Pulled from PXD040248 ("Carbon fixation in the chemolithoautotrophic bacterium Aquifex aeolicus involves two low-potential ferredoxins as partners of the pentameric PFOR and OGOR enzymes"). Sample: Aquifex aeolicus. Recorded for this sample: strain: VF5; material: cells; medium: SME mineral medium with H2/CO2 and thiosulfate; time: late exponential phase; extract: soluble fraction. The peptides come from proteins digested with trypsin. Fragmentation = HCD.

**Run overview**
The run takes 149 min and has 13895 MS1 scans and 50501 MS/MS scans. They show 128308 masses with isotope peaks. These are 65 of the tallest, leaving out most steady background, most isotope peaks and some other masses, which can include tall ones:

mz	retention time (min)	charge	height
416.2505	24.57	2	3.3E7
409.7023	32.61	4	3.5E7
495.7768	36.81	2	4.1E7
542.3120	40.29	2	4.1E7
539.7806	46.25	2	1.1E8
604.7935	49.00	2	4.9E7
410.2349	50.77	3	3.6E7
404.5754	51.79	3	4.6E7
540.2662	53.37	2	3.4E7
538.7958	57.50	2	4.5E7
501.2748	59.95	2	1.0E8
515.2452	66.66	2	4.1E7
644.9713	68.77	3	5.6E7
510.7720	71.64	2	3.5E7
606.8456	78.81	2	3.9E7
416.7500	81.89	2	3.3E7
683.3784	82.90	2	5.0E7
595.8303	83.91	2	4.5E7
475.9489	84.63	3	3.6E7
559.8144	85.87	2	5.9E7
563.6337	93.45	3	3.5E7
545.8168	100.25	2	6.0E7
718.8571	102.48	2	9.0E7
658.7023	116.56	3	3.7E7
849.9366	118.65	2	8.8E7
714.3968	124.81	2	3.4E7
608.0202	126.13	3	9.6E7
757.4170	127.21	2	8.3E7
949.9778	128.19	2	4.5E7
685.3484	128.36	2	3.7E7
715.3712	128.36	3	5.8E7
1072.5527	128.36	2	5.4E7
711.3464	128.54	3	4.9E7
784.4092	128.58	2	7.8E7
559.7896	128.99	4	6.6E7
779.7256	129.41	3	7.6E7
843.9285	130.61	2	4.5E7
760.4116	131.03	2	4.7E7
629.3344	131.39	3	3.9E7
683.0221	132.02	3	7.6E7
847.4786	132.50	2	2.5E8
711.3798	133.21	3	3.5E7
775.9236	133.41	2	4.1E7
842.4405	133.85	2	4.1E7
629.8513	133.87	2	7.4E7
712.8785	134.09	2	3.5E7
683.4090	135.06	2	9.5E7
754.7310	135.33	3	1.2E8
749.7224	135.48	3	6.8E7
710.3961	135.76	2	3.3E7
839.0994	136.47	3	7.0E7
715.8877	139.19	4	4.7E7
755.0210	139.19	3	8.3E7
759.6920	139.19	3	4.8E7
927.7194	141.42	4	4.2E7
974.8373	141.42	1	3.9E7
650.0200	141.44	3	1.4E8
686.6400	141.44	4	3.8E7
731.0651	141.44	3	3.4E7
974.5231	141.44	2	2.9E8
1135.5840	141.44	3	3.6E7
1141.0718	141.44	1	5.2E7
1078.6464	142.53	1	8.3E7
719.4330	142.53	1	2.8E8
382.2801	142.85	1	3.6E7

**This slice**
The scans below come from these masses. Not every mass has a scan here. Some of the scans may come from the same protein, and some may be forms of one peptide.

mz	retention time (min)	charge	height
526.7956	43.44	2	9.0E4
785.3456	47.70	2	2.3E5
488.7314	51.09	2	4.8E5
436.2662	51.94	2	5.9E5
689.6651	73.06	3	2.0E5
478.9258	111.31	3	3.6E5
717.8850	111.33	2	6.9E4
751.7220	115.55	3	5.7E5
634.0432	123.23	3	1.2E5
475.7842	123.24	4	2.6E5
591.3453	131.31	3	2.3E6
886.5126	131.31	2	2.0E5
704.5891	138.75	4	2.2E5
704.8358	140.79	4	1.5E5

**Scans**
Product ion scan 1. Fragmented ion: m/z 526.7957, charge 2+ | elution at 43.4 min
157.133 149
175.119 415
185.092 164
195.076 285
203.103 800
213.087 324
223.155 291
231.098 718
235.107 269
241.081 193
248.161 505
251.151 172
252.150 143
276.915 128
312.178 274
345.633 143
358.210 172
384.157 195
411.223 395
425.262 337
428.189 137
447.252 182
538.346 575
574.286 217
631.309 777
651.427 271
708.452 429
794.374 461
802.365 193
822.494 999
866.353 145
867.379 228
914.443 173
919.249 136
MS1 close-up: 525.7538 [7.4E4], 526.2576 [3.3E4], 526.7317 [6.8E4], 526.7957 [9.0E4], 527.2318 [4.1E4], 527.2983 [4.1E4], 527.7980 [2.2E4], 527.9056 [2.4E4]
ID: TENGLLLHR (confidence 99%)
Source protein: Spermatogenesis-associated protein 20-like TRX domain-containing protein (aq_2146, O67902)
Labelled peaks: y1+ 175.119 | a2+ 203.103 | b2-H2O+ 213.087 | internal LH-CO 223.155 | b2+ 231.098 | internal LH 251.151 | y2+ 312.178 | y3+ 425.262 | y4+ 538.346 | y5+ 651.427 | y6+ 708.452 | y7+ 822.494

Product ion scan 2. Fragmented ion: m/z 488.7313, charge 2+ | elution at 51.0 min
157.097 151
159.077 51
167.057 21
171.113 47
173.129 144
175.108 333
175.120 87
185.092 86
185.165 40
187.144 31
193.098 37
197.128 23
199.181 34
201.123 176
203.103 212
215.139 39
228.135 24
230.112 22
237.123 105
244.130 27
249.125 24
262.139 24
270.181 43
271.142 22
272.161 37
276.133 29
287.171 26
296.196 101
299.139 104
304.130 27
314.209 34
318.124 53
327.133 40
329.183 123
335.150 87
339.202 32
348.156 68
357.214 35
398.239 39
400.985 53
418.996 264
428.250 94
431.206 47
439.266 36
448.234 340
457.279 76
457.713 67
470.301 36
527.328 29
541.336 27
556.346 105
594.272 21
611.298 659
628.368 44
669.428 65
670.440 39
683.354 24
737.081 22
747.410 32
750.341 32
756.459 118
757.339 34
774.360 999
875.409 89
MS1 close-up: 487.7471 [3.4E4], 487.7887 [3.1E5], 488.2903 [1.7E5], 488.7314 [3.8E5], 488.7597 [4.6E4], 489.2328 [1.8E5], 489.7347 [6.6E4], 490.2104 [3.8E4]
ID: TTYYLC(cam)R (confidence 99%)
Source protein: Spermatogenesis-associated protein 20-like TRX domain-containing protein (aq_2146, O67902)
Labelled peaks: a2+ 175.108 | y1+ 175.120 | b2-H2O+ 185.092 | b2+ 203.103 | internal YY-CO 299.139 | y2-NH3+ 318.124 | internal YY 327.133 | y2+ 335.150 | b3-H2O+ 348.156 | y3-NH3+ 431.206 | y3+ 448.234 | y4-NH3+ 594.272 | y4+ 611.298 | y5-NH3+ 757.339 | y5+ 774.360 | y6+ 875.409

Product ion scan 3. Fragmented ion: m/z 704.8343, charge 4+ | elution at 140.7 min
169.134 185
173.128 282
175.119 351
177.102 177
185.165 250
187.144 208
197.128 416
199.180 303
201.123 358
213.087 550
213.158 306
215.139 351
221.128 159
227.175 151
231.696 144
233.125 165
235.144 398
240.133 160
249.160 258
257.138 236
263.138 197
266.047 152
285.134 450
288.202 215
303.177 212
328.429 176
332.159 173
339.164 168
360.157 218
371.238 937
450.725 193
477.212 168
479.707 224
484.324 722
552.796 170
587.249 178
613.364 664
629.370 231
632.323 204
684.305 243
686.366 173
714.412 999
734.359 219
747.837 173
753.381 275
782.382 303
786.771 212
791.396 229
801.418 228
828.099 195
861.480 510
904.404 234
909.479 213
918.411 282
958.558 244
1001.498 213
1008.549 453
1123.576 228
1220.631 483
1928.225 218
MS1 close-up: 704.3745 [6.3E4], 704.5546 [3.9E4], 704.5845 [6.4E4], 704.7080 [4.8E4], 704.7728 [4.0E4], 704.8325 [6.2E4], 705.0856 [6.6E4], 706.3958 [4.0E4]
ID: HFWDKEN(deam)GGFFQTPDFFTEIPVR picked at isotope +1 (confidence 90%)
Source protein: Spermatogenesis-associated protein 20-like TRX domain-containing protein (aq_2146, O67902)
Labelled peaks: internal PV-CO 169.134 | y1+ 175.119 | internal PV 197.128 | internal PD 213.087 | a2+ 257.138 | b2+ 285.134 | internal PDF 360.157 | y3+ 371.238 | b7++ 479.707 | y4+ 484.324 | y5+ 613.364 | y6+ 714.412 | b12++ 747.837 | y20+++ 782.382 | y7+ 861.480 | b15++ 904.404 | y8+ 1008.549 | y9+ 1123.576 | y10+ 1220.631

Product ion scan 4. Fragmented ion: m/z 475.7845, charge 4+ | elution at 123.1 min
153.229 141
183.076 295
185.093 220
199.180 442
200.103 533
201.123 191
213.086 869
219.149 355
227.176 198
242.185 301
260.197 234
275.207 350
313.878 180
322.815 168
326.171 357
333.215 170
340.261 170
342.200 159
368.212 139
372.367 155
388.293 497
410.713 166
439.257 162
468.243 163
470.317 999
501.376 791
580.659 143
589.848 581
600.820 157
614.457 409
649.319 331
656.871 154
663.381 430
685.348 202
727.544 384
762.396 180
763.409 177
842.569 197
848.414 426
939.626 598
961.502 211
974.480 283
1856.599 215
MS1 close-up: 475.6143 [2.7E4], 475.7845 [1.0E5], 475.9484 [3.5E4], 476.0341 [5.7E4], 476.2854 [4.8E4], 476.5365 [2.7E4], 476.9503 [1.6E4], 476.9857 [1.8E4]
ID: AQLDKEYLPDLLILKK (confidence 99%)
Source protein: Spermatogenesis-associated protein 20-like TRX domain-containing protein (aq_2146, O67902)
Labelled peaks: b2-NH3+ 183.076 | internal PD-CO 185.093 | internal LL-CO 199.180 | b2+ 200.103 | internal PD 213.086 | internal LL 227.176 | internal LK 242.185 | y2+ 275.207 | y8+++ 313.878 | internal LPD 326.171 | internal LLI 340.261 | internal DLL 342.200 | y3+ 388.293 | internal LPDL 439.257 | y8++ 470.317 | y4+ 501.376 | y5+ 614.457 | b6+ 685.348 | y6+ 727.544 | y7+ 842.569 | b7+ 848.414 | y8+ 939.626 | b8+ 961.502

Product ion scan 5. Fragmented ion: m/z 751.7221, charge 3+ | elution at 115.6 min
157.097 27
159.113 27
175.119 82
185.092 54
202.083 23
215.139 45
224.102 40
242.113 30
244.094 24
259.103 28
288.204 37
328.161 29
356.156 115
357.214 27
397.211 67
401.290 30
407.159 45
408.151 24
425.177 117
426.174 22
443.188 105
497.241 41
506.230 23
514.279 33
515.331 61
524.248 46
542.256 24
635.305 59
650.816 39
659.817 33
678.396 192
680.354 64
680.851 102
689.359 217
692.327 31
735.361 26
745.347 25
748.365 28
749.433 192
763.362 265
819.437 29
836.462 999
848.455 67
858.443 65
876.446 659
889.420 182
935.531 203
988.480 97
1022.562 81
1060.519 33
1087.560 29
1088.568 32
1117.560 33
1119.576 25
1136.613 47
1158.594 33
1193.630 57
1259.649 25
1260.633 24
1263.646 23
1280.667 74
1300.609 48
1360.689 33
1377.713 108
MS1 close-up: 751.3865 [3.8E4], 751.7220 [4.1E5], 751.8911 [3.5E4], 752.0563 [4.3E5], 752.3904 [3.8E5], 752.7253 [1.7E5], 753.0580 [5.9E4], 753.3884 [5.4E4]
ID: KEVYDGAIPSGNSVSAYNLIR (confidence 99%)
Source protein: Spermatogenesis-associated protein 20-like TRX domain-containing protein (aq_2146, O67902)
Labelled peaks: internal PS-CO 157.097 | y1+ 175.119 | internal PS 185.092 | internal NS 202.083 | internal PSG-H2O 224.102 | internal PSG 242.113 | internal DGA 244.094 | internal SGN 259.103 | y2+ 288.204 | internal PSGN 356.156 | b3+ 357.214 | y3+ 401.290 | internal YDGA 407.159 | internal PSGNS 443.188 | y4+ 515.331 | internal PSGNSV 542.256 | b5+ 635.305 | b13-H2O++ 650.816 | b13++ 659.817 | y5+ 678.396 | y13-H2O++ 680.354 | y13-NH3++ 680.851 | y13++ 689.359 | b6+ 692.327 | b7-H2O+ 745.347 | y6+ 749.433 | b7+ 763.362 | y7-NH3+ 819.437 | y7+ 836.462 | a8+ 848.455 | b8-H2O+ 858.443 | b8+ 876.446 | y8+ 935.531 | y9+ 1022.562 | b10+ 1060.519 | b11+ 1117.560 | y10-NH3+ 1119.576 | y10+ 1136.613 | y11+ 1193.630 | y12-NH3+ 1263.646 | y12+ 1280.667 | b13-H2O+ 1300.609 | y13-NH3+ 1360.689 | y13+ 1377.713

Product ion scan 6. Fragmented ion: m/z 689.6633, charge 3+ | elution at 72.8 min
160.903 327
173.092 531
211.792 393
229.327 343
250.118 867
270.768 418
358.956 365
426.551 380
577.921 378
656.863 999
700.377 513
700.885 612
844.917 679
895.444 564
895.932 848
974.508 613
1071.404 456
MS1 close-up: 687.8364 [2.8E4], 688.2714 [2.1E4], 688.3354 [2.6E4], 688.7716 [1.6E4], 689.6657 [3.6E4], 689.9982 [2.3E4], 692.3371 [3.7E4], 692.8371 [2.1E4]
ID: NYTC(cam)ESPQIQSDKVLER (confidence 90%)
Source protein: Spermatogenesis-associated protein 20-like TRX domain-containing protein (aq_2146, O67902)
Labelled peaks: a2+ 250.118 | y11++ 656.863 | y12++ 700.377 | y12++ isotope 700.885 | y14++ 844.917 | y15++ 895.444 | y8+ 974.508

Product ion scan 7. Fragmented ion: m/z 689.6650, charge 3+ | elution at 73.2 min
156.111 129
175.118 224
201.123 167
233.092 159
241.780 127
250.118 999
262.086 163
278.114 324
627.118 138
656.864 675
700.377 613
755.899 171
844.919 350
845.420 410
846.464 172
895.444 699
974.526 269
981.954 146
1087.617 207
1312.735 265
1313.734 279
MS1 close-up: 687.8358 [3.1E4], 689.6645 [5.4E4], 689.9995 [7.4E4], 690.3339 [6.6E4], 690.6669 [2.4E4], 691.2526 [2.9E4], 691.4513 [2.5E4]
Same precursor as scan 6 and at about the same time. Shared peaks include that scan's y8+, y11++, y12++, y14++ and y15++.
ID: NYTC(cam)ESPQIQSDKVLER (confidence 99%)
Source protein: Spermatogenesis-associated protein 20-like TRX domain-containing protein (aq_2146, O67902)
Labelled peaks: y1+ 175.118 | a2+ 250.118 | internal TC(cam) 262.086 | b2+ 278.114 | y11++ 656.864 | y12++ 700.377 | y13-H2O++ 755.899 | y14++ 844.919 | y14++ isotope 845.420 | y7+ 846.464 | y15++ 895.444 | y8+ 974.526 | y9+ 1087.617 | y11+ 1312.735 | y11+ isotope 1313.734

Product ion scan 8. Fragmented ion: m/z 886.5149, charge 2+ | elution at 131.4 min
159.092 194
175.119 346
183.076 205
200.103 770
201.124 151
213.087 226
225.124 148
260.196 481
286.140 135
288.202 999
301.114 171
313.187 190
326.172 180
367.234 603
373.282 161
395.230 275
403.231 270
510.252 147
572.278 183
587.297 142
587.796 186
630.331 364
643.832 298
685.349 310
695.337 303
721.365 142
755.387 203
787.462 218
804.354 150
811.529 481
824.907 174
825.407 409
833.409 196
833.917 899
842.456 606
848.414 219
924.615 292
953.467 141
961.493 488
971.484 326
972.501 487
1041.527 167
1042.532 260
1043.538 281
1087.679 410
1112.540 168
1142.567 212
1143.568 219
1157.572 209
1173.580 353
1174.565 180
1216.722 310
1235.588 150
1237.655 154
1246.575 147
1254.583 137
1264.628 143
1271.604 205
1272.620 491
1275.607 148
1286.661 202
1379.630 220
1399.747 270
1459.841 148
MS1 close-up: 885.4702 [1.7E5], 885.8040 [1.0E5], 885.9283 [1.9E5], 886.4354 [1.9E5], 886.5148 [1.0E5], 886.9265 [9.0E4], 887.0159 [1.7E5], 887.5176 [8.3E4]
Relative to scan 4, this peptide measures about 128.09 Da lighter. The peaks in common include that scan's b2+, b6+, b7+ and b8+. Moved by the same mass: that scan's y3+ to 260.196 (y2+ here), y4+ to 373.282 (y3+ here), y8+ to 811.529 (y7+ here).
ID: AQLDKEYLPDLLILK (confidence 99%)
Source protein: Spermatogenesis-associated protein 20-like TRX domain-containing protein (aq_2146, O67902)
Labelled peaks: b2-NH3+ 183.076 | b2+ 200.103 | y2+ 260.196 | b3+ 313.187 | internal LPD 326.172 | y3+ 373.282 | b10++ 587.297 | b10++ isotope 587.796 | b11++ 643.832 | b6+ 685.349 | y7+ 811.529 | b7+ 848.414 | y8+ 924.615 | b8+ 961.493 | b9-NH3+ 1041.527 | y9+ 1087.679 | b10+ 1173.580 | y10+ 1216.722 | b11+ 1286.661 | b12+ 1399.747 | y12+ 1459.841

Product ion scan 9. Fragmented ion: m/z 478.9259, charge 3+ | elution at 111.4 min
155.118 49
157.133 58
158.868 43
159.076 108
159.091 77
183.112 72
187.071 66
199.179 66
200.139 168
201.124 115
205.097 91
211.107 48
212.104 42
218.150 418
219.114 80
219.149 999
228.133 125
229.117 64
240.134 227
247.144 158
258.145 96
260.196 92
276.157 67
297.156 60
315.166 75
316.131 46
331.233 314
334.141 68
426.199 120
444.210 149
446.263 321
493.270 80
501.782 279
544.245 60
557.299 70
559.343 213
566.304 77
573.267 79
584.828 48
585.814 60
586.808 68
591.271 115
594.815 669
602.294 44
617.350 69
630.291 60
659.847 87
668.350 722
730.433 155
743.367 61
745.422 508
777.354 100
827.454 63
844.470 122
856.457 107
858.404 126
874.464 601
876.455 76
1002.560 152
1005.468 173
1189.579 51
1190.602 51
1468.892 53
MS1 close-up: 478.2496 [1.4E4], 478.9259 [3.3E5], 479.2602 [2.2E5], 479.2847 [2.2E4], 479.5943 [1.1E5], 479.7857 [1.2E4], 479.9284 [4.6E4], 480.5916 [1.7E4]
ID: VFGEKEWIDLAK (confidence 99%)
Source protein: Spermatogenesis-associated protein 20-like TRX domain-containing protein (aq_2146, O67902)
Labelled peaks: internal GE-CO 159.076 | immonium W 159.091 | internal GE 187.071 | y2-H2O+ 200.139 | y2-NH3+ 201.124 | internal FG 205.097 | y2+ 218.150 | a2+ 219.149 | internal ID 229.117 | internal EK-H2O 240.134 | b2+ 247.144 | internal EK 258.145 | internal GEK-H2O 297.156 | internal GEK 315.166 | internal EW 316.131 | y3+ 331.233 | internal FGE 334.141 | internal GEKE 444.210 | y4+ 446.263 | y8-NH3++ 493.270 | y8++ 501.782 | y9-H2O++ 557.299 | y5+ 559.343 | y9++ 566.304 | internal EKEW 573.267 | y10-H2O++ 585.814 | y10++ 594.815 | y11++ 668.350 | y6+ 745.422 | y7-H2O+ 856.457 | y7+ 874.464 | y8+ 1002.560

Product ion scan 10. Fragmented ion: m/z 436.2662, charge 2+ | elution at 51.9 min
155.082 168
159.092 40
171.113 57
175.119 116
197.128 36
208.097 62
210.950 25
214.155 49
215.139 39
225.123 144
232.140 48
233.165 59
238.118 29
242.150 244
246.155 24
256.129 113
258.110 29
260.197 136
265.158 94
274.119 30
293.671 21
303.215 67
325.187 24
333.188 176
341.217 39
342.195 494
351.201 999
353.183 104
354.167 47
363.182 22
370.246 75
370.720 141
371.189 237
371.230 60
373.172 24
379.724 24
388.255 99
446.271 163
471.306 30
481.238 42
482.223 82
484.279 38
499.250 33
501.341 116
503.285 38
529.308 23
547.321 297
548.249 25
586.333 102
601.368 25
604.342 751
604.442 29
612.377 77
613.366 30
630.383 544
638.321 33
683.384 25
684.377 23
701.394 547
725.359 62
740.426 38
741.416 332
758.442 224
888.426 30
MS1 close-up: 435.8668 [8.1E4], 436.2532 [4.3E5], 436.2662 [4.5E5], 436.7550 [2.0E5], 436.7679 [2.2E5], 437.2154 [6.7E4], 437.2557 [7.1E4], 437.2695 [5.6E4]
ID: LQEIQIK (confidence 99%)
Source protein: Spermatogenesis-associated protein 20-like TRX domain-containing protein (aq_2146, O67902)
Labelled peaks: a2+ 214.155 | b2-NH3+ 225.123 | b2+ 242.150 | y2+ 260.197 | b3-H2O+ 353.183 | b3-NH3+ 354.167 | y3-H2O+ 370.246 | y6-H2O++ 370.720 | b3+ 371.189 | y3-NH3+ 371.230 | y6++ 379.724 | y3+ 388.255 | b4+ 484.279 | internal QEIQ 499.250 | y4+ 501.341 | y5-H2O+ 612.377 | y5+ 630.383 | y6-H2O+ 740.426 | y6-NH3+ 741.416 | y6+ 758.442
Probably co-isolated: GLPGTITGR, charge 2, m/z 436.25; its peaks: b2+ 171.113 | y1+ 175.119 | y2+ 232.140 | b4+ 325.187 | y3+ 333.188 | y4+ 446.271 | y5+ 547.321 | y6+ 604.342 | y7+ 701.394

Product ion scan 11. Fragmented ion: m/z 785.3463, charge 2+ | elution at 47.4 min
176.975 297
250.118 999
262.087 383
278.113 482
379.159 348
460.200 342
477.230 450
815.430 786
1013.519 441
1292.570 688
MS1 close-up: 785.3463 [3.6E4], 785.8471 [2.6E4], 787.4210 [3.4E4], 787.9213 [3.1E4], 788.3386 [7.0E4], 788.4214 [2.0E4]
Against scan 7, this peptide measures about 497.30 Da lighter. Recurring here: that scan's b2+. Shifted by that mass: that scan's y8+ to 477.230 (y4+ here), y11+ to 815.430 (y7+ here).
ID: NYTC(cam)ESPQIQSDK (confidence 90%)
Source protein: Spermatogenesis-associated protein 20-like TRX domain-containing protein (aq_2146, O67902)
Labelled peaks: a2+ 250.118 | internal TC(cam) 262.087 | b2+ 278.113 | b3+ 379.159 | y4-NH3+ 460.200 | y4+ 477.230 | y7+ 815.430 | y11+ 1292.570

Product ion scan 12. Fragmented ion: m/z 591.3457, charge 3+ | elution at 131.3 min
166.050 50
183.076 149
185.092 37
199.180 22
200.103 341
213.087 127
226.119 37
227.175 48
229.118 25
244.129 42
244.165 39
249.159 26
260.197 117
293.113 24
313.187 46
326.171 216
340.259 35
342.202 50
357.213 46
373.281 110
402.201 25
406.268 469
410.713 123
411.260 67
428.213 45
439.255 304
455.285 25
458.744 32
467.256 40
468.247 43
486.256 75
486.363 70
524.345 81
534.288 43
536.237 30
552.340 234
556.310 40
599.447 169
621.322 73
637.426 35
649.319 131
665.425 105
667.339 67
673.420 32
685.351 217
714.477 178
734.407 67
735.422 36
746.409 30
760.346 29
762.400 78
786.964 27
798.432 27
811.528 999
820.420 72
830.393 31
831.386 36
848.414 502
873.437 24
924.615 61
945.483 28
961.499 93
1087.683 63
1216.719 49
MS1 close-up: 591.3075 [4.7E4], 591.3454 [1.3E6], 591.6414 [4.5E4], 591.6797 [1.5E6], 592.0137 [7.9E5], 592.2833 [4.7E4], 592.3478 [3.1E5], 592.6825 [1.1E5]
The same neutral mass as scan 8, at another charge and at about the same time. Recurring here: scan 8's b7+, b8+, y2+, y3+, y7+, y8+, y9+ and y10+.
ID: AQLDKEYLPDLLILK (confidence 99%)
Source protein: Spermatogenesis-associated protein 20-like TRX domain-containing protein (aq_2146, O67902)
Labelled peaks: b2-NH3+ 183.076 | internal PD-CO 185.092 | internal LL-CO 199.180 | b2+ 200.103 | internal PD 213.087 | internal LL 227.175 | internal LD 229.118 | internal DK 244.129 | y2+ 260.197 | internal EY 293.113 | b3+ 313.187 | internal LPD 326.171 | internal LLI 340.259 | internal DLL 342.202 | internal LDK 357.213 | y3+ 373.281 | y7++ 406.268 | b4+ 428.213 | internal LPDL 439.255 | internal DLLI 455.285 | internal LDKE 486.256 | y4+ 486.363 | internal DKEY 536.237 | internal PDLLI 552.340 | b5+ 556.310 | y5+ 599.447 | internal PDLLIL 665.425 | b6-H2O+ 667.339 | b6+ 685.351 | y6+ 714.477 | y13++ 786.964 | y7+ 811.528 | a7+ 820.420 | b7-NH3+ 831.386 | b7+ 848.414 | y8+ 924.615 | b8+ 961.499 | y9+ 1087.683 | y10+ 1216.719

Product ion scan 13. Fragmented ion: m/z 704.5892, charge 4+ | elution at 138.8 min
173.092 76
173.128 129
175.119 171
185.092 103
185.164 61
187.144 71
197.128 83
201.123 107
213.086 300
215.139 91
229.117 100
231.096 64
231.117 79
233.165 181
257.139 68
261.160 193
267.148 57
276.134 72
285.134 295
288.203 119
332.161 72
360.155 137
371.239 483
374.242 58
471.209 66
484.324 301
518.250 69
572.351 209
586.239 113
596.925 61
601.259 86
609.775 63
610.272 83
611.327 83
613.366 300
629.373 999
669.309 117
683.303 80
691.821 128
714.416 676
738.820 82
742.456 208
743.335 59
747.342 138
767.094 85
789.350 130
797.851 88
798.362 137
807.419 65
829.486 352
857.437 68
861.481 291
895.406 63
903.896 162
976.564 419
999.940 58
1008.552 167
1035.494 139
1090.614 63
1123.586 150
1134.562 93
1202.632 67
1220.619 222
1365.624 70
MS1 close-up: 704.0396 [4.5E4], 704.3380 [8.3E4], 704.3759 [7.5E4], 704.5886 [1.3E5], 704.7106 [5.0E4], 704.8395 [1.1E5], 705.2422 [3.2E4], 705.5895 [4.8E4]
ID: HFWDKENGGFFQTPDFFTEIPVR picked at isotope +1 (confidence 99%)
Source protein: Spermatogenesis-associated protein 20-like TRX domain-containing protein (aq_2146, O67902)
Labelled peaks: y1+ 175.119 | internal PD-CO 185.092 | internal PV 197.128 | internal PD 213.086 | internal TE 231.096 | a2+ 257.139 | internal FQ 276.134 | b2+ 285.134 | internal PDF 360.155 | y3+ 371.239 | b3+ 471.209 | y4+ 484.324 | b4+ 586.239 | b10-NH3++ 601.259 | b10++ 609.775 | b10++ isotope 610.272 | y5+ 613.366 | b11++ 683.303 | y6+ 714.416 | b12-NH3++ 738.820 | b13-NH3++ 789.350 | b13++ 797.851 | y7+ 861.481 | b15++ 903.896 | y8+ 1008.552 | y9+ 1123.586 | y10-H2O+ 1202.632 | y10+ 1220.619

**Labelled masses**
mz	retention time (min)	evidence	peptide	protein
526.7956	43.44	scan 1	TENGLLLHR	Spermatogenesis-associated protein 20-like TRX domain-containing protein (O67902)
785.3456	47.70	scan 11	NYTC(cam)ESPQIQSDK	Spermatogenesis-associated protein 20-like TRX domain-containing protein (O67902)
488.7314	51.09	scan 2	TTYYLC(cam)R	Spermatogenesis-associated protein 20-like TRX domain-containing protein (O67902)
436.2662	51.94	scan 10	LQEIQIK	Spermatogenesis-associated protein 20-like TRX domain-containing protein (O67902)
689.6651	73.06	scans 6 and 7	NYTC(cam)ESPQIQSDKVLER	Spermatogenesis-associated protein 20-like TRX domain-containing protein (O67902)
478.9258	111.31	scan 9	VFGEKEWIDLAK	Spermatogenesis-associated protein 20-like TRX domain-containing protein (O67902)
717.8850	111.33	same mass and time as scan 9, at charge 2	VFGEKEWIDLAK	Spermatogenesis-associated protein 20-like TRX domain-containing protein (O67902)
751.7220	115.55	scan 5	KEVYDGAIPSGNSVSAYNLIR	Spermatogenesis-associated protein 20-like TRX domain-containing protein (O67902)
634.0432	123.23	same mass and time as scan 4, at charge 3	AQLDKEYLPDLLILKK	Spermatogenesis-associated protein 20-like TRX domain-containing protein (O67902)
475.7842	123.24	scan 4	AQLDKEYLPDLLILKK	Spermatogenesis-associated protein 20-like TRX domain-containing protein (O67902)
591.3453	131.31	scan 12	AQLDKEYLPDLLILK	Spermatogenesis-associated protein 20-like TRX domain-containing protein (O67902)
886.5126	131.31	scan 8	AQLDKEYLPDLLILK	Spermatogenesis-associated protein 20-like TRX domain-containing protein (O67902)
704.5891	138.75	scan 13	HFWDKENGGFFQTPDFFTEIPVR picked at isotope +1	Spermatogenesis-associated protein 20-like TRX domain-containing protein (O67902)
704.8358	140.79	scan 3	HFWDKEN(deam)GGFFQTPDFFTEIPVR picked at isotope +1	Spermatogenesis-associated protein 20-like TRX domain-containing protein (O67902)

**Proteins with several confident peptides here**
- Scans 1, 2, 3, 4, 5, 6, 7, 8, 9, 10, 11, 12 and 13: 10 peptides of Spermatogenesis-associated protein 20-like TRX domain-containing protein (aq_2146, O67902). These scans cover residues 440-451, 463-471, 512-541, 543-563, 626-641 and 662-685 of its 692 residues.